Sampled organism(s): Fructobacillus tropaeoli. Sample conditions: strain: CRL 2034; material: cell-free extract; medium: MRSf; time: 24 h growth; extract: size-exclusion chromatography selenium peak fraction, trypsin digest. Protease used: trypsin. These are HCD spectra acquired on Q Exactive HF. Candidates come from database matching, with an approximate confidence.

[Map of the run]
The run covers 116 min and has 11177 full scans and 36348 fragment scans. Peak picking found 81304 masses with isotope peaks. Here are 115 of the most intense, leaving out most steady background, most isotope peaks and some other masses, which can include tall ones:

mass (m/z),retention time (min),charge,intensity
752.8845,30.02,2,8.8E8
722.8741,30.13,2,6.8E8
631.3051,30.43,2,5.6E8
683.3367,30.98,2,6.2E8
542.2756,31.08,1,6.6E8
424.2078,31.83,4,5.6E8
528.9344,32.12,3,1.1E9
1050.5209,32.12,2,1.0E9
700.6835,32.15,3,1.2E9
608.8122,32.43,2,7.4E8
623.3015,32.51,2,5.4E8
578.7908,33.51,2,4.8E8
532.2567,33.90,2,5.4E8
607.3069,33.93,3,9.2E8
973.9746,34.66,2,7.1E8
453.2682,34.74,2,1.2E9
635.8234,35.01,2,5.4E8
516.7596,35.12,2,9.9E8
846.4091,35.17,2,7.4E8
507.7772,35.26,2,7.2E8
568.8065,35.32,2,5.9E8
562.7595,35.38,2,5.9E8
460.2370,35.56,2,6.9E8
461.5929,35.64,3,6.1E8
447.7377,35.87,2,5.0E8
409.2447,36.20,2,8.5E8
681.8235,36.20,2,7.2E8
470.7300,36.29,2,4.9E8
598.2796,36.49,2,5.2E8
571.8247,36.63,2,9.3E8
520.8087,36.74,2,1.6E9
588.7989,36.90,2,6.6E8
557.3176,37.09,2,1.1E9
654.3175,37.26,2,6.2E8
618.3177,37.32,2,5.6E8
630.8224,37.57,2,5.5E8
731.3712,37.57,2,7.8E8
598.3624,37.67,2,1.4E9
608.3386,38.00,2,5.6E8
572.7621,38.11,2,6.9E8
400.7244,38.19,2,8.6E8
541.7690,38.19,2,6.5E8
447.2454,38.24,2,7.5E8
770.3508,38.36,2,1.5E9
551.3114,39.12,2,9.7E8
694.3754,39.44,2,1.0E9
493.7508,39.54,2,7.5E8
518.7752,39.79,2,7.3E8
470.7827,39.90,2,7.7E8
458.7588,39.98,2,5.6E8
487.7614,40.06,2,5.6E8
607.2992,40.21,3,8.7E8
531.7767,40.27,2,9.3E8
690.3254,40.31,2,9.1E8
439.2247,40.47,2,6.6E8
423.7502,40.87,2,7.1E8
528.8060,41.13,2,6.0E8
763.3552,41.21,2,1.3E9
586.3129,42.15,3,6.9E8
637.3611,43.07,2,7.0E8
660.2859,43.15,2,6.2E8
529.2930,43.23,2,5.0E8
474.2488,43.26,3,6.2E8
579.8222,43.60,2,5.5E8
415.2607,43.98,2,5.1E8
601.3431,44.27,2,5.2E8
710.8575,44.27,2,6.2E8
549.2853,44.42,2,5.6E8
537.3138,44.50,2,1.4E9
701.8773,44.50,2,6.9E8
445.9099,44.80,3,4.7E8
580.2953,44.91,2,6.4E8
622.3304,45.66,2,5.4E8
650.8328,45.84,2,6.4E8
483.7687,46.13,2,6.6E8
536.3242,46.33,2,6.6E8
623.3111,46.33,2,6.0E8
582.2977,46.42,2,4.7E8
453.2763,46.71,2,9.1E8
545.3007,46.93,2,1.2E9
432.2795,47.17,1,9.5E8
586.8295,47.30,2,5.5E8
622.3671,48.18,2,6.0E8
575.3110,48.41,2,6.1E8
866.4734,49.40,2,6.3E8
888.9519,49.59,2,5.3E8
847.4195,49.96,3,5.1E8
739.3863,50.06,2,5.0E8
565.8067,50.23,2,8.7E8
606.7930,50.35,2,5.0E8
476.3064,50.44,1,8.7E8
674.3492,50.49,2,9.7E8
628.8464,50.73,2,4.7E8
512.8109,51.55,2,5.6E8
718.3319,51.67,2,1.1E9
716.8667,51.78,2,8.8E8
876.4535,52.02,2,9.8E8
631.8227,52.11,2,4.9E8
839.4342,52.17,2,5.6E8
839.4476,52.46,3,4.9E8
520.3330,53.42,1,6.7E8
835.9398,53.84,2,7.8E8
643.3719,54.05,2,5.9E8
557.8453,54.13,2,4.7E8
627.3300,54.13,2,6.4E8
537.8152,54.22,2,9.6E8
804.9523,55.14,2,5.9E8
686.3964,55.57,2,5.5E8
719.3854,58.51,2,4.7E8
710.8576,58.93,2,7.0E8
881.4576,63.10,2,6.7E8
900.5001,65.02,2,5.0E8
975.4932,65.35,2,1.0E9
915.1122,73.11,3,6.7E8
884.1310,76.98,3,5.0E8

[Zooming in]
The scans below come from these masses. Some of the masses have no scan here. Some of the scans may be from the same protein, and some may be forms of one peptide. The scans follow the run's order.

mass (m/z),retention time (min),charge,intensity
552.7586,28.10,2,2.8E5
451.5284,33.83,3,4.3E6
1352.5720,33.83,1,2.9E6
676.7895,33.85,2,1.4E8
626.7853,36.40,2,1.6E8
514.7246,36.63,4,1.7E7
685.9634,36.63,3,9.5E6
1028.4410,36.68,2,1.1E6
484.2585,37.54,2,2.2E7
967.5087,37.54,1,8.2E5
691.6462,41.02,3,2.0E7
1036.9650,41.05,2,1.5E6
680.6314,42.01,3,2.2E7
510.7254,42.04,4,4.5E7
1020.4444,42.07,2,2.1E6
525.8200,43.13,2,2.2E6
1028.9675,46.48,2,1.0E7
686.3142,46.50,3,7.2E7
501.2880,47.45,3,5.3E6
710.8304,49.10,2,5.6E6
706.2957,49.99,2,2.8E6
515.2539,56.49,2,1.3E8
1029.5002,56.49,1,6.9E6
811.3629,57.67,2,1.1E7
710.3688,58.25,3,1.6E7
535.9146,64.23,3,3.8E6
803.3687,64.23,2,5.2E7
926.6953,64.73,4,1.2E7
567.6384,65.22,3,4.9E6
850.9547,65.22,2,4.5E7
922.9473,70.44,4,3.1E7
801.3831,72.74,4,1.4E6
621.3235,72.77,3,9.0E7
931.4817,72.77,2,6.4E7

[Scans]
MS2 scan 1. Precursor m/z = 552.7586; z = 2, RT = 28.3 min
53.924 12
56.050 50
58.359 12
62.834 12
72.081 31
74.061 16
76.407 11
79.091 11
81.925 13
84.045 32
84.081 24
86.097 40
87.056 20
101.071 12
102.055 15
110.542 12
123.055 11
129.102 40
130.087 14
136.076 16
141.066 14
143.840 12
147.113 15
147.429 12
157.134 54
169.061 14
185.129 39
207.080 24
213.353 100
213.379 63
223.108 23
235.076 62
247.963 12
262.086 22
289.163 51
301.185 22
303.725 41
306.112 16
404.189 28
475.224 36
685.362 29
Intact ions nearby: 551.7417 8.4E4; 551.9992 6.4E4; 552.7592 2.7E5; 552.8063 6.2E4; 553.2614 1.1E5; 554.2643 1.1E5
Putative peptide: M[Oxidation]SANPIAN[Deamidated]GGR 0.99
Source protein: Phosphoketolase (FTRO_0080320, A0A3F3H105)
Fragment ions: b2 235.076, y3 289.163, imm. L/I 86.097, y5 475.224, y7 685.362, y4 404.189, a2 207.080, imm. N 87.056, b3 306.112

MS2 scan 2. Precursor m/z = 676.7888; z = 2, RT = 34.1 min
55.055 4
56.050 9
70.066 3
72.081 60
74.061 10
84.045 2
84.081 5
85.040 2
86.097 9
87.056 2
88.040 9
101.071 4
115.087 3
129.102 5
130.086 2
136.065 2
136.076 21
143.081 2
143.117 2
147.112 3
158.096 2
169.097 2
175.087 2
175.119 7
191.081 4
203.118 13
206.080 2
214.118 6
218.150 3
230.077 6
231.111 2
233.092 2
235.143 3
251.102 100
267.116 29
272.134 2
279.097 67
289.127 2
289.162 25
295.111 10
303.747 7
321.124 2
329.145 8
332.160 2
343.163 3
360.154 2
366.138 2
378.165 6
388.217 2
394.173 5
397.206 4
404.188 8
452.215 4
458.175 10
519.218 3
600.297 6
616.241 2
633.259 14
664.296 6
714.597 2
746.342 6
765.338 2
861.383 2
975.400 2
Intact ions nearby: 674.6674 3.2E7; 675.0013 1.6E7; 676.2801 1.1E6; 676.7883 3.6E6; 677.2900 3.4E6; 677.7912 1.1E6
Putative peptide: DYVNDINDDNR 0.99
Source protein: Phosphoketolase (FTRO_0080320, A0A3F3H105)
Fragment ions: a2 251.102, b2 279.097, imm. V 72.081, y2 289.162, imm. Y 136.076, y5 633.259, a1 88.040, imm. L/I 86.097, int. VND 329.145, y3 404.188, y1 175.119, y6 746.342, int. ND 230.077, int. VN 214.118, b3 378.165, y4 519.218, int. NDI 343.163, y2-NH3 272.134, b3-H2O 360.154, imm. N 87.056

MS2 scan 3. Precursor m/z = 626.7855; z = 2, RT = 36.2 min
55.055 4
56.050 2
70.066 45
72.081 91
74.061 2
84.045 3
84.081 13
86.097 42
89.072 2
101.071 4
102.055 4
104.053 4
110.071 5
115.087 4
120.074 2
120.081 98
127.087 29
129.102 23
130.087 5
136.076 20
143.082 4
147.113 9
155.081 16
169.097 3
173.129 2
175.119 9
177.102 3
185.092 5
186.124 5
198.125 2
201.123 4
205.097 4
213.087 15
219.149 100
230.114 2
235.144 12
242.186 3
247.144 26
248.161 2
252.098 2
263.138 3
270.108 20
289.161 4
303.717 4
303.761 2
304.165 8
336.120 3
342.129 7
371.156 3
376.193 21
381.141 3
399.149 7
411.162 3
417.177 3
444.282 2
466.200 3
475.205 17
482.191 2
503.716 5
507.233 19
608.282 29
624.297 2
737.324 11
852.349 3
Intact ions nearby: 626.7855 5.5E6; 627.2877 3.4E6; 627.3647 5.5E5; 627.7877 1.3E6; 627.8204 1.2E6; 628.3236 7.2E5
Putative peptide: VFGPDETMSNR 0.99
Source protein: Phosphoketolase (FTRO_0080320, A0A3F3H105)
Fragment ions: a2 219.149, imm. F 120.081, imm. V 72.081, imm. P 70.066, y5 608.282, int. GP-CO 127.087, b2 247.144, y3 376.193, int. GPD 270.108, y4 507.233, y8++ 475.205, int. GP 155.081, int. PD 213.087, y6 737.324, y1 175.119, b3 304.165, int. PDE 342.129, int. GPDE 399.149, y9++ 503.716, int. PD-CO 185.092, int. FG 205.097, y2 289.161, imm. M 104.053, imm. E 102.055, int. FGPD 417.177, y7 852.349, y8-H2O++ 466.200, int. FG-CO 177.102, imm. E-H2O 84.045, imm. T 74.061

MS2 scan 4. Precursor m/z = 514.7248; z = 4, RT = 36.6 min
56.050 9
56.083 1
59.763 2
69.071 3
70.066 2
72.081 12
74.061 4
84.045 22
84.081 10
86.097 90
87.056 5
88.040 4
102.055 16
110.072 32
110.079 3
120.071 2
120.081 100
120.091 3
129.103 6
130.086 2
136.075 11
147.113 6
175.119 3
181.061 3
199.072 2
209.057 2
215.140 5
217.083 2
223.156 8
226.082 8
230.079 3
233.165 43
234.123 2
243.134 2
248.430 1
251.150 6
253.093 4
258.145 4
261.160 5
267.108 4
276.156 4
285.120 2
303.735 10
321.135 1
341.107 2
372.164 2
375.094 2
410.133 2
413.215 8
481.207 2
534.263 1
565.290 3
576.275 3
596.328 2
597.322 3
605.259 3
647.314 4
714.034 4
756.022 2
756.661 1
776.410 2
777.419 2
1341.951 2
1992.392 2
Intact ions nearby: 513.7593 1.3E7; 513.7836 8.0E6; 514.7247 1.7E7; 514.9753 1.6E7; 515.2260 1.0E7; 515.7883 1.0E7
Putative peptide: FIENDDIHDYM[Oxidation]AYHEK 0.90
Source protein: Phosphoketolase (FTRO_0080320, A0A3F3H105)
Fragment ions: imm. F 120.081, imm. L/I 86.097, a2 233.165, imm. H 110.072, imm. E-H2O 84.045, imm. E 102.055, imm. Y 136.075, imm. K-NH3 84.081, y3 413.215, int. IH-CO 223.156, y1-H2O 129.103, y1 147.113, int. IH 251.150, int. IE-CO 215.140, imm. N 87.056, b2 261.160, int. HE 267.108, y2 276.156, y1++ 74.061, imm. D 88.040, int. HD 253.093, y2-H2O 258.145, y5 647.314, y9++ 605.259, int. ND 230.079, y4 576.275, int. IE 243.134, int. DDIH 481.207, y1-NH3 130.086, int. AYH 372.164

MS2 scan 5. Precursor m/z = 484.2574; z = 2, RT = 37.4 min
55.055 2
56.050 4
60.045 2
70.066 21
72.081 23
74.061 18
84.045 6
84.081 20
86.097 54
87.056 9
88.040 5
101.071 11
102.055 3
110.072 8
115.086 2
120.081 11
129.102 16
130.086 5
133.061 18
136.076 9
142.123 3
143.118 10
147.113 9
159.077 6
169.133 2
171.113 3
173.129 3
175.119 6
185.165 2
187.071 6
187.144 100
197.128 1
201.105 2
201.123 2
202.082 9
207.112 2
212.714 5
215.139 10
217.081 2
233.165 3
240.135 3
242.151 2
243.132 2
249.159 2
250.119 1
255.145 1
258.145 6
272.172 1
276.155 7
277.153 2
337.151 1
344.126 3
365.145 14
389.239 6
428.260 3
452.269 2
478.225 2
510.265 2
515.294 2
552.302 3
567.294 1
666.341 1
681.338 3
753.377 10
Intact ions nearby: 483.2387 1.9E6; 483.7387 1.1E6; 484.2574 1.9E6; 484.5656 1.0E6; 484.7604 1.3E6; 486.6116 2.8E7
Putative peptide: TLSNYLEK 0.95
Source protein: Phosphoketolase (FTRO_0080320, A0A3F3H105)
Fragment ions: a2 187.144, imm. L/I 86.097, imm. K-NH3 84.081, a1 74.061, y1-H2O 129.102, int. SNY 365.145, b2 215.139, y6 753.377, imm. Y 136.076, int. SN 202.082, y1 147.113, imm. N 87.056, y2 276.155, y3 389.239, imm. E-H2O 84.045, y2-H2O 258.145, y1-NH3 130.086, imm. E 102.055, int. LS-CO 173.129, y4 552.302, int. LS 201.123, int. YL 277.153, int. YL-CO 249.159, int. LE 243.132, imm. S 60.045, b2-H2O 197.128, y5 666.341

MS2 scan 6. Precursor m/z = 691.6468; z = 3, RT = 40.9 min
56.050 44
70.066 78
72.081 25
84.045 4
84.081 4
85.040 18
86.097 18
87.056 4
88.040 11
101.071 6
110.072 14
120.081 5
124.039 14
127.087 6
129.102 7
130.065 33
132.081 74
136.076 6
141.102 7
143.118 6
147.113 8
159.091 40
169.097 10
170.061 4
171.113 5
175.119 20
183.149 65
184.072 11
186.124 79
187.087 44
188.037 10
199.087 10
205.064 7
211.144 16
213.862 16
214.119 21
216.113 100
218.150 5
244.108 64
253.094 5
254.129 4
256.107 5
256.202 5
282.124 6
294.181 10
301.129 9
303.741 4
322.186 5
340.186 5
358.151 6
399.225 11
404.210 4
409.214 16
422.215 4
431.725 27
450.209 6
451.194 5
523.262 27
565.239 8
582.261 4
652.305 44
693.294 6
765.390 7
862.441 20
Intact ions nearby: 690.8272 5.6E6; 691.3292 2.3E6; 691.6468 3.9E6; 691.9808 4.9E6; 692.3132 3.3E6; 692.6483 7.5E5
Putative peptide: GWGGPTHDQAGM[Oxidation]PIENSFR 0.99
Source protein: Phosphoketolase (FTRO_0080320, A0A3F3H105)
Fragment ions: a2 216.113, imm. P 70.066, int. PI-CO 183.149, b2 244.108, y5 652.305, imm. W 159.091, y7++ 431.725, y4 523.262, y7 862.441, y1 175.119, imm. L/I 86.097, int. PI 211.144, imm. H 110.072, imm. D 88.040, b3 301.129, y6 765.390, int. GM[Oxidation] 205.064, imm. Q 101.071, b4 358.151, int. HD 253.094, int. PIE 340.186, y2 322.186, int. PTHD 451.194, imm. F 120.081, imm. N 87.056, imm. E-H2O 84.045

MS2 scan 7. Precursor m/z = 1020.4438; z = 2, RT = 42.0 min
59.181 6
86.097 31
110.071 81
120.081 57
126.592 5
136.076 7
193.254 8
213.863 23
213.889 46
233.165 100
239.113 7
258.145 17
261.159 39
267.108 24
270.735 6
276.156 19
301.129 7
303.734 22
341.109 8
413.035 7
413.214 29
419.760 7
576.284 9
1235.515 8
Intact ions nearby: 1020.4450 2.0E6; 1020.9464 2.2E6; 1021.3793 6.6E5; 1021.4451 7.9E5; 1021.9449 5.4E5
Relative to scan 4, the neutral mass is about 16.00 Da lighter. Recurring here: that scan's b2, y2, y3 and y4.
Putative peptide: FIENDDIHDYMAYHEK 0.90
Source protein: Phosphoketolase (FTRO_0080320, A0A3F3H105)
Fragment ions: a2 233.165, imm. H 110.071, imm. F 120.081, b2 261.159, imm. L/I 86.097, y3 413.214, int. HE 267.108, y2 276.156, y2-H2O 258.145, y4 576.284, int. YH 301.129, imm. Y 136.076, int. HE-CO 239.113

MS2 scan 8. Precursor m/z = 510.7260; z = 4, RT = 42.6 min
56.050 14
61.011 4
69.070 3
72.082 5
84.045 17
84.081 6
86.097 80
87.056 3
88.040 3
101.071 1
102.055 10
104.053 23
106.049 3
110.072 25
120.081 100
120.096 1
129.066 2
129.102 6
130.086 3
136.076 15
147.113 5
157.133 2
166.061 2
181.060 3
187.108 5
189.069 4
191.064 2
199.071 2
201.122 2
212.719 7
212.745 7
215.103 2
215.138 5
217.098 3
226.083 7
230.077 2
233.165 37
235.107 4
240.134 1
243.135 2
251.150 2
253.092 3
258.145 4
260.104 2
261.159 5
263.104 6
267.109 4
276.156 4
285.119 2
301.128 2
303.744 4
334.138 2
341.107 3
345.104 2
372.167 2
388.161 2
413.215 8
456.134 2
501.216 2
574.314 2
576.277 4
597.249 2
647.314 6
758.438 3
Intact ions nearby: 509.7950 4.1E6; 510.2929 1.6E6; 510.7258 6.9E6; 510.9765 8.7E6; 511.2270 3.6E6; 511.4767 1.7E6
Same neutral mass as scan 7, at another charge. The peaks in common include that scan's b2, y2, y3 and y4.
Putative peptide: FIENDDIHDYMAYHEK 0.90
Source protein: Phosphoketolase (FTRO_0080320, A0A3F3H105)
Fragment ions: imm. F 120.081, imm. L/I 86.097, a2 233.165, imm. H 110.072, imm. M 104.053, imm. E-H2O 84.045, imm. Y 136.076, imm. E 102.055, y3 413.215, y5 647.314, imm. K-NH3 84.081, y1-H2O 129.102, y1 147.113, b2 261.159, int. IE-CO 215.138, int. AY 235.107, int. HE 267.109, y2 276.156, y2-H2O 258.145, y4 576.277, y1-NH3 130.086, imm. N 87.056, int. HD 253.092, imm. D 88.040, int. NDD 345.104, int. IE 243.135, int. YH 301.128, int. IH 251.150, int. AYH 372.167, int. ND 230.077

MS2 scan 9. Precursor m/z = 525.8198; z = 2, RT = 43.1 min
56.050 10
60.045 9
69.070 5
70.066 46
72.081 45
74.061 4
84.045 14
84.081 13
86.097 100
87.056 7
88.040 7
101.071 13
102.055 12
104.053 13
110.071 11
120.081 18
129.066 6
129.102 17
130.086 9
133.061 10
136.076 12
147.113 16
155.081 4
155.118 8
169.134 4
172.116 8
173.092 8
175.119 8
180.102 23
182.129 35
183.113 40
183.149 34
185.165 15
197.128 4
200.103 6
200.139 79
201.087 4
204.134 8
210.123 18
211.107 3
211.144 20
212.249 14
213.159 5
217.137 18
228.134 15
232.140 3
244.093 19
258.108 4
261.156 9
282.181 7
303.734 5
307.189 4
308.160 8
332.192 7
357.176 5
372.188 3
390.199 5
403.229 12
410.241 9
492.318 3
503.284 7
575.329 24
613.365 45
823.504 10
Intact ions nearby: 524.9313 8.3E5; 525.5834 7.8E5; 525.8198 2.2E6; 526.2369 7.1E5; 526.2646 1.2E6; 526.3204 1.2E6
Putative peptide: QVPLPLAQGK 0.99
Source protein: Phosphoketolase (FTRO_0080320, A0A3F3H105)
Fragment ions: imm. L/I 86.097, a2 200.139, imm. P 70.066, y6 613.365, imm. V 72.081, int. PL-CO 183.149, int. PL 211.144, b2-H2O 210.123, y1-H2O 129.102, y1 147.113, b2 228.134, imm. Q-NH3 84.045, a1 101.071, imm. K-NH3 84.081, y4 403.229, y8 823.504, int. PLAQ 410.241, y1-NH3 130.086, b3-NH3 308.160, y2 204.134, int. PLA 282.181, y3 332.192, int. AQ 200.103, int. VP 197.128, y6++ 307.189, int. VP-CO 169.134, b2-NH3 211.107, int. PLPLA 492.318

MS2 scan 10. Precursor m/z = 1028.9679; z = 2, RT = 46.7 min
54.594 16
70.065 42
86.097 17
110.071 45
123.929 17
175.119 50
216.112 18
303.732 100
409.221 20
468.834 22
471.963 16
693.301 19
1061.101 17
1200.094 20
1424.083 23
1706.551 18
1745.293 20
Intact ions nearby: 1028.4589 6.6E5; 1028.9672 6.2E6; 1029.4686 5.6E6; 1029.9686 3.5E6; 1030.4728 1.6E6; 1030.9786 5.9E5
Putative peptide: GWGGPTHDQAGMPIENSFR 0.60; else something unlisted 0.40
Source protein: Phosphoketolase (FTRO_0080320, A0A3F3H105), if the peptide is right
Fragment ions: y1 175.119, imm. H 110.071, imm. P 70.065, y3 409.221, b7 693.301, a2 216.112, imm. L/I 86.097

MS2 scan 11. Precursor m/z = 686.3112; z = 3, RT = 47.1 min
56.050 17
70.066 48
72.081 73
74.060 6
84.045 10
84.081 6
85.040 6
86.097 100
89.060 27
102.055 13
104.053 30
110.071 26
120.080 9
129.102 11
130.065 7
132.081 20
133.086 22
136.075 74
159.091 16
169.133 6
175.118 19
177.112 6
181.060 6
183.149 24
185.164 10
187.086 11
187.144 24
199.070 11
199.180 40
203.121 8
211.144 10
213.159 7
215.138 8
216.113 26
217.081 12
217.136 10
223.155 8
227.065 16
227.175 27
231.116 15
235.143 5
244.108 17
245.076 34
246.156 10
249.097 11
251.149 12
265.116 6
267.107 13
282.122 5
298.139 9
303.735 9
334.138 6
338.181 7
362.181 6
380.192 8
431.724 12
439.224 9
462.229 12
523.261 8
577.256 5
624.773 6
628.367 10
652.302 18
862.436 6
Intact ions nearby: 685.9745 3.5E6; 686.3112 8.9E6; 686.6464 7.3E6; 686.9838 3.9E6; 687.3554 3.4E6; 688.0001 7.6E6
Relative to scan 6, the neutral mass is about 16.01 Da lighter. Shared peaks include that scan's b2, y1, y4, y5, y7 and y7++.
Putative peptide: GWGGPTHDQAGMPIENSFR 0.70; else something unlisted 0.30
Source protein: Phosphoketolase (FTRO_0080320, A0A3F3H105), if the peptide is right
Fragment ions: imm. L/I 86.097, imm. P 70.066, imm. M 104.053, imm. H 110.071, a2 216.113, y1 175.118, y5 652.302, b2 244.108, imm. W 159.091, imm. E 102.055, y7++ 431.724, imm. E-H2O 84.045, imm. F 120.080, y4 523.261, imm. T 74.060, y7 862.436

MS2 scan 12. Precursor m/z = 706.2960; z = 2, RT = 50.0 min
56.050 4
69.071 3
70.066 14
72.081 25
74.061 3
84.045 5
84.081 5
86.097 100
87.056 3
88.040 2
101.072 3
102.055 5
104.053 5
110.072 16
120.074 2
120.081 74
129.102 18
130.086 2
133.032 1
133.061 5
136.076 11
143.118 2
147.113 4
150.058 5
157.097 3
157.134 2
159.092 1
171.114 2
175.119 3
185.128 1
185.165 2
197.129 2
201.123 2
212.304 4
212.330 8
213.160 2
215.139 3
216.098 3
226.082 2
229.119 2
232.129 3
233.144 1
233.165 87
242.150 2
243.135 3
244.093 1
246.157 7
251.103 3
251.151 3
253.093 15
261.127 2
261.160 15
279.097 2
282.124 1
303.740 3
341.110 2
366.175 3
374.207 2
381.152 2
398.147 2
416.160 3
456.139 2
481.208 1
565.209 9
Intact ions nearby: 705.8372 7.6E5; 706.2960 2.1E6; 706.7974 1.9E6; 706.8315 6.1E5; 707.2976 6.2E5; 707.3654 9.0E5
Putative peptide: no peptide assigned

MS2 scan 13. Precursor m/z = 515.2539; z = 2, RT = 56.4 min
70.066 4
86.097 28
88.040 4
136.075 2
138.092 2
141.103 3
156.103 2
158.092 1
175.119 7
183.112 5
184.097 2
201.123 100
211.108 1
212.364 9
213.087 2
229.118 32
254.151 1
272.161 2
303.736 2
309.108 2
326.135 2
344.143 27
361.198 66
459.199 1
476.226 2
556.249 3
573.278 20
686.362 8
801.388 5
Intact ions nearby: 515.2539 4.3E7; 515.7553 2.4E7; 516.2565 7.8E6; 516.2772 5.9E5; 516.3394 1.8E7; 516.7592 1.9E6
Putative peptide: DLDLPDWR 0.99
Source protein: Phosphoketolase (FTRO_0080320, A0A3F3H105)
Fragment ions: a2 201.123, y2 361.198, b2 229.118, imm. L/I 86.097, b3 344.143, y4 573.278, y5 686.362, y1 175.119, y6 801.388, a1 88.040, imm. P 70.066, y4-NH3 556.249, b3-H2O 326.135, y3 476.226, int. PD 213.087, b2-H2O 211.108, y3-NH3 459.199, y1-NH3 158.092

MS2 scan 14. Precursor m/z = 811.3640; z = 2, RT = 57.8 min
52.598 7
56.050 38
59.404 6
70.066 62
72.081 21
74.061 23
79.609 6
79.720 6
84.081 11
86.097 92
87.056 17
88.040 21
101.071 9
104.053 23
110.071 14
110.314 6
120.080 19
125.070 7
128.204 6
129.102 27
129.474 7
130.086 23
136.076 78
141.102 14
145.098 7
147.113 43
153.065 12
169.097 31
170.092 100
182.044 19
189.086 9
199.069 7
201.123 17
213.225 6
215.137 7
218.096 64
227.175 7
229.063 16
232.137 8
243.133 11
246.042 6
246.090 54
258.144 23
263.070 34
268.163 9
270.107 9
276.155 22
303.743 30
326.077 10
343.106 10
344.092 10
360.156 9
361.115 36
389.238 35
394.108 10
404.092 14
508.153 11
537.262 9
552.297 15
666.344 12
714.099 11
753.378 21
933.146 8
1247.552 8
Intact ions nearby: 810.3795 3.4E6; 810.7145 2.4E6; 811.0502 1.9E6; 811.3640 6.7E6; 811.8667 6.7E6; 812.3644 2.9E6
Against scan 5, this peptide measures about 654.21 Da heavier. Recurring here: that scan's y1, y2, y3, y4, y5 and y6.
Putative peptide: NMDM[Oxidation]FTLSNYLEK 0.99
Source protein: Phosphoketolase (FTRO_0080320, A0A3F3H105)
Fragment ions: imm. L/I 86.097, imm. Y 136.076, a2 218.096, b2 246.090, y1 147.113, b3 361.115, y3 389.238, int. DM[Oxidation] 263.070, y1-H2O 129.102, imm. M 104.053, y1-NH3 130.086, y2-H2O 258.144, imm. T 74.061, y2 276.155, y6 753.378, imm. D 88.040, imm. F 120.080, int. LS 201.123, a1 87.056, b2-NH3 229.063, y4 552.297, y5 666.344, int. LE 243.133, b4 508.153, imm. K-NH3 84.081, b3-H2O 343.106, int. MDM[Oxidation] 394.108, b3-NH3 344.092, int. TL 215.137

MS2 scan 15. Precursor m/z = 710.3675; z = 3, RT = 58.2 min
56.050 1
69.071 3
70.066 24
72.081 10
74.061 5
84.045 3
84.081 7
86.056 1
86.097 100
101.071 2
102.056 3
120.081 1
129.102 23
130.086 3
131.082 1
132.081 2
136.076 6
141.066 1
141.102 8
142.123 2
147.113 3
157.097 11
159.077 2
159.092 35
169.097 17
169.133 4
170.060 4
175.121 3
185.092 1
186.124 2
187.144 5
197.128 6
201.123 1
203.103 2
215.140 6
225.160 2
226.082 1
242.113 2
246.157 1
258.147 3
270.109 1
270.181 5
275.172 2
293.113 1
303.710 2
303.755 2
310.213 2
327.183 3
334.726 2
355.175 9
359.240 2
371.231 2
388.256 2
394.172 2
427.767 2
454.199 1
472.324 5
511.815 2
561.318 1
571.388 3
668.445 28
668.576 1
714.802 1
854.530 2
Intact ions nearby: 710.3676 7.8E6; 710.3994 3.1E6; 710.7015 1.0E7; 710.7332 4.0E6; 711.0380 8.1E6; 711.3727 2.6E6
Putative peptide: ENGKYEDGTIPAWPVIIAR 0.90
Source protein: Phosphoketolase (FTRO_0080320, A0A3F3H105)
Fragment ions: imm. L/I 86.097, imm. W 159.092, y6 668.445, imm. P 70.066, int. PA 169.097, imm. V 72.081, int. PAW 355.175, int. PA-CO 141.102, imm. K-NH3 84.081, int. TI 215.140, int. PV 197.128, imm. Y 136.076, imm. T 74.061, y4 472.324, int. TI-CO 187.144, int. PV-CO 169.133, imm. E-H2O 84.045, a1 102.056, y1 175.121, y5 571.388, int. GT 159.077, int. GK 186.124, int. PVI 310.213, y3 359.240, y6++ 334.726, y7 854.530, y9++ 511.815, y7++ 427.767, y2 246.157, int. YE 293.113, b2-H2O 226.082, int. GT-H2O 141.066, int. GT-CO 131.082

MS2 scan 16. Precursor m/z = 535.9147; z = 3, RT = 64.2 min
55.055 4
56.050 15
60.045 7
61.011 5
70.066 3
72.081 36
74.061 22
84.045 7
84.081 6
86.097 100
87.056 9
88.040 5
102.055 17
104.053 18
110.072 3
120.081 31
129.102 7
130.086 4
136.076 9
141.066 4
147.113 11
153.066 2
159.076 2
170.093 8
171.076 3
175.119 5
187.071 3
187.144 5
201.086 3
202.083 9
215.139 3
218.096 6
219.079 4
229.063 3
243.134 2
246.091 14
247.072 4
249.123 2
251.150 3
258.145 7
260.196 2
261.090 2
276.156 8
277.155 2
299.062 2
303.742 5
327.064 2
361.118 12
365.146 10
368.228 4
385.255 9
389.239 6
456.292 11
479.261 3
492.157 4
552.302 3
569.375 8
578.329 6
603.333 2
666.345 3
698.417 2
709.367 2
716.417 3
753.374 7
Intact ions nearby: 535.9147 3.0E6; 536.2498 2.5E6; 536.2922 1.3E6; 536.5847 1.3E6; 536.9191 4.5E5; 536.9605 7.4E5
Against scan 14, the neutral mass is about 15.99 Da lighter. Recurring here: that scan's b2, b3, y1, y2, y3, y4, y5 and y6. Shifted by that mass: that scan's b4 to 492.157.
Putative peptide: NMDMFTLSNYLEK 0.99
Source protein: Phosphoketolase (FTRO_0080320, A0A3F3H105)
Fragment ions: imm. L/I 86.097, imm. F 120.081, y1++ 74.061, imm. M 104.053, imm. E 102.055, b2 246.091, b3 361.118, y1 147.113, int. SNY 365.146, a1 87.056, imm. Y 136.076, int. SN 202.083, y2 276.156, y2-H2O 258.145, imm. S 60.045, imm. E-H2O 84.045, y1-H2O 129.102, y6 753.374, y3 389.239, a2 218.096, imm. K-NH3 84.081, imm. D 88.040, int. TL-CO 187.144, b4 492.157, y1-NH3 130.086, y4 552.302, b2-NH3 229.063, int. TL 215.139, y5 666.345, int. FT 249.123, int. YL 277.155, int. LE 243.134
Looks chimeric with: HLLDVMEAELAPIR (3+), giving y1 175.119, b2 251.150, y3 385.255, y4 456.292, b4 479.261, y5 569.375, b5 578.329, y6 698.417, b6 709.367

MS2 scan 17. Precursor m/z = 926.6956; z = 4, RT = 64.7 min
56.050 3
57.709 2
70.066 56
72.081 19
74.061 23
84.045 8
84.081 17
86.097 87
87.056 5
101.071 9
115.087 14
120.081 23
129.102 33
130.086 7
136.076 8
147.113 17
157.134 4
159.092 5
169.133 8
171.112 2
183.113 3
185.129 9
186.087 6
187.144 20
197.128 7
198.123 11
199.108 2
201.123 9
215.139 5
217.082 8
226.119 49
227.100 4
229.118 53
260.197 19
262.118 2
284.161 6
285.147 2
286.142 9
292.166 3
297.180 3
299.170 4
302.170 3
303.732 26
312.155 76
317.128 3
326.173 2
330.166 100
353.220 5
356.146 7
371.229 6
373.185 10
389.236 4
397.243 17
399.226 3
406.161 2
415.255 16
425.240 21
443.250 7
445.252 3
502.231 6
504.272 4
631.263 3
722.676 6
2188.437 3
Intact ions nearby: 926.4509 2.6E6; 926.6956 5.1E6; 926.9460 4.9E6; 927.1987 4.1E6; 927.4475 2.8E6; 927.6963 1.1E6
Putative peptide: LDTLPQFEEWM[Oxidation]NSYKPEELFNADGSLKDELK selected as M+1 0.85; else something unlisted 0.15
Source protein: Phosphoketolase (FTRO_0080320, A0A3F3H105)
Fragment ions: b3 330.166, imm. L/I 86.097, b3-H2O 312.155, imm. P 70.066, b2 229.118, int. PQ 226.119, y1-H2O 129.102, imm. F 120.081, y1++ 74.061, b4-H2O 425.240, int. TL-CO 187.144, y2 260.197, y1 147.113, imm. K-NH3 84.081, a4 415.255, int. PQ-CO 198.123, int. PQF 373.185, imm. Q 101.071, a2 201.123, imm. Y 136.076, int. DT 217.082, imm. E-H2O 84.045, b4 443.250, int. TL-H2O 197.128, y1-NH3 130.086, int. PEE 356.146, y3-H2O 371.229, int. NA 186.087, int. PQFE 502.231, imm. N 87.056, imm. W 159.092, int. TL 215.139, y4 504.272, y3 389.236, int. PE 227.100, a3 302.170, int. YK 292.166, y8++ 445.252, int. FN 262.118, int. PE-CO 199.108, int. FEE 406.161

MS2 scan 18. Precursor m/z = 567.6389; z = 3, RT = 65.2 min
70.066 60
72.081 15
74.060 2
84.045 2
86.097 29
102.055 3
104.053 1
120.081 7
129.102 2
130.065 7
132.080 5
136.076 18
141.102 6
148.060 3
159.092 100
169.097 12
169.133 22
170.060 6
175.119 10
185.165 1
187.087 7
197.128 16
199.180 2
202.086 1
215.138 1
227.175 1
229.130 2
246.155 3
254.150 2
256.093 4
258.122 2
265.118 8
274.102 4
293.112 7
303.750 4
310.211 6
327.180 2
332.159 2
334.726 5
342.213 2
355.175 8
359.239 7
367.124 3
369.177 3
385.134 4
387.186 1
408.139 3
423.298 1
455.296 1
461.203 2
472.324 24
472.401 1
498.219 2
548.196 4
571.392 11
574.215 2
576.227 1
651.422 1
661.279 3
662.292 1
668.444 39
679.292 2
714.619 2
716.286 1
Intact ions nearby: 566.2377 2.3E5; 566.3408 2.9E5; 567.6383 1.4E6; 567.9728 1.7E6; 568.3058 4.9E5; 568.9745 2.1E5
Compared with scan 15, the neutral mass is about 428.19 Da lighter. Shared peaks include that scan's y1, y2, y3, y4, y5, y6 and y6++.
Putative peptide: YEDGTIPAWPVIIAR 0.99
Source protein: Phosphoketolase (FTRO_0080320, A0A3F3H105)
Fragment ions: imm. W 159.092, imm. P 70.066, y6 668.444, imm. L/I 86.097, y4 472.324, int. PV-CO 169.133, imm. Y 136.076, int. PV 197.128, imm. V 72.081, int. PA 169.097, y5 571.392, y1 175.119, int. PAW 355.175, a2 265.118, y3 359.239, b2 293.112, int. PVI 310.211, int. PA-CO 141.102, y6++ 334.726, int. DGT 274.102, int. DGT-H2O 256.093, b5-H2O 548.196, b6-H2O 661.279, b3 408.139, y2 246.155, imm. E 102.055, imm. T 74.060, y2-NH3 229.130, imm. E-H2O 84.045, int. AW 258.122, b6 679.292, y3-NH3 342.213, int. II-CO 199.180, int. PVII 423.298, int. DGTI 387.186, y4-NH3 455.296, int. TI 215.138, y6-NH3 651.422, int. II 227.175

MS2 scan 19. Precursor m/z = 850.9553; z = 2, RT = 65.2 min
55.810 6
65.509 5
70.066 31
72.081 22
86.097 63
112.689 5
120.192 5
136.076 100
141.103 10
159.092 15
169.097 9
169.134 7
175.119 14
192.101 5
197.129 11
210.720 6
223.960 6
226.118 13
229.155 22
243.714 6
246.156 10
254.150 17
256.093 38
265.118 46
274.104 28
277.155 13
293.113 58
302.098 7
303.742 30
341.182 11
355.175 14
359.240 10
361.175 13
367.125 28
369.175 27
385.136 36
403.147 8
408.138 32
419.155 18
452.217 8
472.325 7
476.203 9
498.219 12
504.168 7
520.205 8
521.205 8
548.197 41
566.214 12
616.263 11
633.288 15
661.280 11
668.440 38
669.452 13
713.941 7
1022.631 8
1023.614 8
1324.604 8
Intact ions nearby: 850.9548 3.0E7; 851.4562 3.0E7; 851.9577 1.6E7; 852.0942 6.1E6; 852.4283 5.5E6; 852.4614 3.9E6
Same neutral mass as scan 18, in a different charge state and at about the same time. The peaks in common include scan 18's b2, b3, y1, y2, y3, y4 and y6.
Putative peptide: YEDGTIPAWPVIIAR 0.99
Source protein: Phosphoketolase (FTRO_0080320, A0A3F3H105)
Fragment ions: imm. Y 136.076, imm. L/I 86.097, b2 293.113, a2 265.118, b5-H2O 548.197, y6 668.440, int. DGT-H2O 256.093, b3 408.138, imm. P 70.066, int. DGT 274.104, imm. V 72.081, imm. W 159.092, int. PAW 355.175, y1 175.119, b5 566.214, int. PV 197.129, b6-H2O 661.280, y2 246.156, int. PA-CO 141.103, y3 359.240, int. PA 169.097, y9 1022.631, int. EDGT 403.147, int. EDG 302.098, int. PV-CO 169.134, y4 472.325

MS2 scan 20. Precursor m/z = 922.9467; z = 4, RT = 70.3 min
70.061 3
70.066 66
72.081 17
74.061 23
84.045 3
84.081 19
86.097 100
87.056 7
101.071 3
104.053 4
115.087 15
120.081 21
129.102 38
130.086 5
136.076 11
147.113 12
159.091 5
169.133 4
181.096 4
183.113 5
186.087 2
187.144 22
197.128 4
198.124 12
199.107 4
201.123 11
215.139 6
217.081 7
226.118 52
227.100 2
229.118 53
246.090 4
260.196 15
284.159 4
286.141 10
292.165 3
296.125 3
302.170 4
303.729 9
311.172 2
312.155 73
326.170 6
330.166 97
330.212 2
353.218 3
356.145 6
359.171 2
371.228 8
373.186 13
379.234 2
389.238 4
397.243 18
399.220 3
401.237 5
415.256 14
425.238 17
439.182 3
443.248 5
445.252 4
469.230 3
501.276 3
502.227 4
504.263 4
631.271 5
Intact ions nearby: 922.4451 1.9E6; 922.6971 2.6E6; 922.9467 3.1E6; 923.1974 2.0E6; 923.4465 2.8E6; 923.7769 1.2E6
Putative peptide: LDTLPQFEEWMNSYKPEELFNADGSLKDELK selected as M+2 0.85; else something unlisted 0.15
Source protein: Phosphoketolase (FTRO_0080320, A0A3F3H105)
Fragment ions: imm. L/I 86.097, b3 330.166, b3-H2O 312.155, imm. P 70.066, b2 229.118, int. PQ 226.118, y1-H2O 129.102, y1++ 74.061, int. TL-CO 187.144, imm. F 120.081, imm. K-NH3 84.081, b4-H2O 425.238, y2 260.196, a4 415.256, int. PQF 373.186, int. PQ-CO 198.124, y1 147.113, a2 201.123, imm. Y 136.076, y3-H2O 371.228, int. DT 217.081, imm. N 87.056, int. TL 215.139, int. PEE 356.145, imm. W 159.091, b4 443.248, y1-NH3 130.086, int. PQFEE 631.271, y4 504.263, imm. M 104.053, y3 389.238, int. PQFE 502.227, int. PE-CO 199.107, int. MN 246.090, y8++ 445.252, a3 302.170, int. TL-H2O 197.128, imm. Q 101.071, int. YK 292.165, imm. E-H2O 84.045, int. PEEL 469.230, int. PE 227.100, int. NA 186.087

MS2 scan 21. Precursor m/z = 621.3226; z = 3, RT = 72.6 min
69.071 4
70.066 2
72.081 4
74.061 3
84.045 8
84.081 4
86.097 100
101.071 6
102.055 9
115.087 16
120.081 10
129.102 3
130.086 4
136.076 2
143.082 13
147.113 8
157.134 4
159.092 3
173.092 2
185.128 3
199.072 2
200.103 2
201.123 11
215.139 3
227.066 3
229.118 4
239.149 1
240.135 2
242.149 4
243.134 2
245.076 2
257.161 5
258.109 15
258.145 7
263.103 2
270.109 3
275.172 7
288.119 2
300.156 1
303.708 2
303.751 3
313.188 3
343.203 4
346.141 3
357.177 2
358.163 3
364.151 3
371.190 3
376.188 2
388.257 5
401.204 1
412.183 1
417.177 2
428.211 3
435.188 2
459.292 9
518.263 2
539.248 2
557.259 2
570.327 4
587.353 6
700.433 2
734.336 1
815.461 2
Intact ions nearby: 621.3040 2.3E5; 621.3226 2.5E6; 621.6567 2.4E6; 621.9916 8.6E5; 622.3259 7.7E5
Putative peptide: AADIFDTAIEDIQAIQK 0.99
Source protein: Phosphoketolase (FTRO_0080320, A0A3F3H105)
Fragment ions: imm. L/I 86.097, a2 115.087, b3 258.109, b2 143.082, int. DI-CO 201.123, imm. F 120.081, y4 459.292, imm. E 102.055, y1 147.113, imm. E-H2O 84.045, y2 275.172, y2-NH3 258.145, y5 587.353, imm. Q 101.071, y2-H2O 257.161, y3 388.257, y1-NH3 130.086, int. IQ 242.149, y5-NH3 570.327, imm. K-NH3 84.081, int. AI-CO 157.134, int. DI 229.118, b4 371.190, y1-H2O 129.102, int. DIQA 428.211, int. AI 185.128, int. IQA 313.188, int. FDT-H2O 346.141, int. FDT 364.151, int. IE-CO 215.139, int. DTA-H2O 270.109, int. ED-H2O 227.066, int. IED 358.163, y1++ 74.061, y7 815.461, int. ED 245.076, int. DIF 376.188, int. IE 243.134, int. DTA 288.119, int. DIQ 357.177, y6 700.433, int. FD 263.103, int. TA 173.092, b5 518.263, int. FDTA 435.188, int. QA 200.103, int. ADI 300.156, b7 734.336, int. DTAI 401.204

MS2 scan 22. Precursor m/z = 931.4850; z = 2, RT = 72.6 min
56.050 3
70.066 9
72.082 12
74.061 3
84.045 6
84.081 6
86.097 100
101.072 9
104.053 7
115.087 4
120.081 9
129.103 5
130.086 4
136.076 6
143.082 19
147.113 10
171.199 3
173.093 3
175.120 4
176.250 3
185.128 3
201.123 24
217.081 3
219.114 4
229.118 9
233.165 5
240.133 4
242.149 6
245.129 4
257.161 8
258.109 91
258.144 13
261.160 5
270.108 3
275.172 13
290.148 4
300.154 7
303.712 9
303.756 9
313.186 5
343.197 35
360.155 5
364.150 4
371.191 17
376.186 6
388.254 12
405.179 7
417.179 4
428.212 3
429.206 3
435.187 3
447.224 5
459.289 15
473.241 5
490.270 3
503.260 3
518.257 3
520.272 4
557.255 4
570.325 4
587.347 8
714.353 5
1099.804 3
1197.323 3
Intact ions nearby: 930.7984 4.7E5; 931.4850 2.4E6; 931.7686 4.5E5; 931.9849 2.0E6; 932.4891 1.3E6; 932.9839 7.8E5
Same neutral mass as scan 21, in a different charge state and at about the same time. The peaks in common include that scan's b3, b4, b5, y1, y2, y3, y4 and y5.
Putative peptide: AADIFDTAIEDIQAIQK 0.99
Source protein: Phosphoketolase (FTRO_0080320, A0A3F3H105)
Fragment ions: imm. L/I 86.097, b3 258.109, a4 343.197, int. DI-CO 201.123, b2 143.082, b4 371.191, y4 459.289, y2 275.172, y2-NH3 258.144, y3 388.254, y1 147.113, imm. F 120.081, int. DI 229.118, imm. Q 101.072, y2-H2O 257.161, y5 587.347, int. ADI 300.154, imm. K-NH3 84.081, int. DIF 376.186, imm. E-H2O 84.045, int. IQ 242.149, int. IF 261.160, y1-H2O 129.103, int. IF-CO 233.165, int. IQA 313.186, int. ADIF 447.224, a2 115.087, y1-NH3 130.086, int. FDT 364.150, y5-NH3 570.325, int. DIQA 428.212, int. FDTA 435.187, int. TA 173.093, b5 518.257, int. DT 217.081, imm. T 74.061, int. AI 185.128

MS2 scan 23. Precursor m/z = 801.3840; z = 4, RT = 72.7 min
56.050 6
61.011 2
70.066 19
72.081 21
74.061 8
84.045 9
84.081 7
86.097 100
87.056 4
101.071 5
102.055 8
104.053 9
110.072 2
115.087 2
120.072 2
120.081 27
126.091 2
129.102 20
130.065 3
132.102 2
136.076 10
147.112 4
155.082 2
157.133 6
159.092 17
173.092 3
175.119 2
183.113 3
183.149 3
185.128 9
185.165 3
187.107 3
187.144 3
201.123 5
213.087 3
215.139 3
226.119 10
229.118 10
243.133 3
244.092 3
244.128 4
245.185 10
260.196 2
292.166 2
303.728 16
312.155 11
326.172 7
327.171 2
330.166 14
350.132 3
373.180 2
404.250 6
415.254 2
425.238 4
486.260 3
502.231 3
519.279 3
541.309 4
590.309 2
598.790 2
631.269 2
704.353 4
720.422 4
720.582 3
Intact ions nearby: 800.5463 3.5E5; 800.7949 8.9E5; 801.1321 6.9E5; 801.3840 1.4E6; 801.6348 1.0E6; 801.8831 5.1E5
Putative peptide: LDTLPQFEEWMNSYKPEELFNADGSLK selected as M+1 0.90
Source protein: Phosphoketolase (FTRO_0080320, A0A3F3H105)
Fragment ions: imm. L/I 86.097, imm. F 120.081, y1-H2O 129.102, imm. P 70.066, imm. W 159.092, b3 330.166, b3-H2O 312.155, imm. Y 136.076, b2 229.118, int. PQ 226.119, imm. M 104.053, imm. E-H2O 84.045, imm. E 102.055, y1++ 74.061, imm. K-NH3 84.081, y4 404.250, imm. Q 101.071, a2 201.123, y1 147.112, y7 704.353, b4-H2O 425.238, imm. N 87.056, y5 519.279, int. TL-CO 187.144, int. TL 215.139, int. PQFE 502.231, int. ADG 244.092, int. EL 243.133, y2 260.196, y6 590.309, int. PQFEE 631.269, int. YK 292.166

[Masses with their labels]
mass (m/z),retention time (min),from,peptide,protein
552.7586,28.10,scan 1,M[Oxidation]SANPIAN[Deamidated]GGR,Phosphoketolase (A0A3F3H105)
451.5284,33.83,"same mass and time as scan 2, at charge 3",DYVNDINDDNR,Phosphoketolase (A0A3F3H105)
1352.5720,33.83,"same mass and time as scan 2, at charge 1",DYVNDINDDNR,Phosphoketolase (A0A3F3H105)
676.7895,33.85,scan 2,DYVNDINDDNR,Phosphoketolase (A0A3F3H105)
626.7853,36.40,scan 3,VFGPDETMSNR,Phosphoketolase (A0A3F3H105)
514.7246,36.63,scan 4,FIENDDIHDYM[Oxidation]AYHEK,Phosphoketolase (A0A3F3H105)
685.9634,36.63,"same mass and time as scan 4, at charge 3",FIENDDIHDYM[Oxidation]AYHEK,Phosphoketolase (A0A3F3H105)
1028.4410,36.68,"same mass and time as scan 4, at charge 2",FIENDDIHDYM[Oxidation]AYHEK,Phosphoketolase (A0A3F3H105)
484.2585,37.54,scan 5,TLSNYLEK,Phosphoketolase (A0A3F3H105)
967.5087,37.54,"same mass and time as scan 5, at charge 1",TLSNYLEK,Phosphoketolase (A0A3F3H105)
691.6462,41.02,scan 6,GWGGPTHDQAGM[Oxidation]PIENSFR,Phosphoketolase (A0A3F3H105)
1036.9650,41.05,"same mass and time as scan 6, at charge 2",GWGGPTHDQAGM[Oxidation]PIENSFR,Phosphoketolase (A0A3F3H105)
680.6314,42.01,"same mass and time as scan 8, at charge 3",FIENDDIHDYMAYHEK,Phosphoketolase (A0A3F3H105)
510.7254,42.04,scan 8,FIENDDIHDYMAYHEK,Phosphoketolase (A0A3F3H105)
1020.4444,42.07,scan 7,FIENDDIHDYMAYHEK,Phosphoketolase (A0A3F3H105)
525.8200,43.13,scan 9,QVPLPLAQGK,Phosphoketolase (A0A3F3H105)
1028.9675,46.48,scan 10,GWGGPTHDQAGMPIENSFR (uncertain),"Phosphoketolase (A0A3F3H105), if the peptide is right"
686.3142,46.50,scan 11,GWGGPTHDQAGMPIENSFR (uncertain),"Phosphoketolase (A0A3F3H105), if the peptide is right"
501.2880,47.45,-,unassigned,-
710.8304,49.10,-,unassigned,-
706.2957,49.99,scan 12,unassigned,-
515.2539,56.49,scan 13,DLDLPDWR,Phosphoketolase (A0A3F3H105)
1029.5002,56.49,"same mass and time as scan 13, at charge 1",DLDLPDWR,Phosphoketolase (A0A3F3H105)
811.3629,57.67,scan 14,NMDM[Oxidation]FTLSNYLEK,Phosphoketolase (A0A3F3H105)
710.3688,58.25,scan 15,ENGKYEDGTIPAWPVIIAR,Phosphoketolase (A0A3F3H105)
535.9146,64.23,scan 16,NMDMFTLSNYLEK,Phosphoketolase (A0A3F3H105)
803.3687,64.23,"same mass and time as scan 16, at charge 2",NMDMFTLSNYLEK,Phosphoketolase (A0A3F3H105)
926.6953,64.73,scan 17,LDTLPQFEEWM[Oxidation]NSYKPEELFNADGSLKDELK selected as M+1,Phosphoketolase (A0A3F3H105)
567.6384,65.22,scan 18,YEDGTIPAWPVIIAR,Phosphoketolase (A0A3F3H105)
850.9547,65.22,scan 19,YEDGTIPAWPVIIAR,Phosphoketolase (A0A3F3H105)
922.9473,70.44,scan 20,LDTLPQFEEWMNSYKPEELFNADGSLKDELK selected as M+2,Phosphoketolase (A0A3F3H105)
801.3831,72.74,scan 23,LDTLPQFEEWMNSYKPEELFNADGSLK selected as M+1,Phosphoketolase (A0A3F3H105)
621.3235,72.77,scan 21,AADIFDTAIEDIQAIQK,Phosphoketolase (A0A3F3H105)
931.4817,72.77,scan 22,AADIFDTAIEDIQAIQK,Phosphoketolase (A0A3F3H105)

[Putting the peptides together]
- Scans 1, 2, 3, 4, 5, 6, 7, 8, 9, 13, 14, 15, 16, 17, 18, 19, 20, 21, 22 and 23: 14 peptides of Phosphoketolase (FTRO_0080320, A0A3F3H105). These scans cover residues 237-269, 273-291, 295-313, 316-356, 366-376, 384-402, 412-424 and 435-445 of its 817 residues. Scans 10 and 11 may belong here too.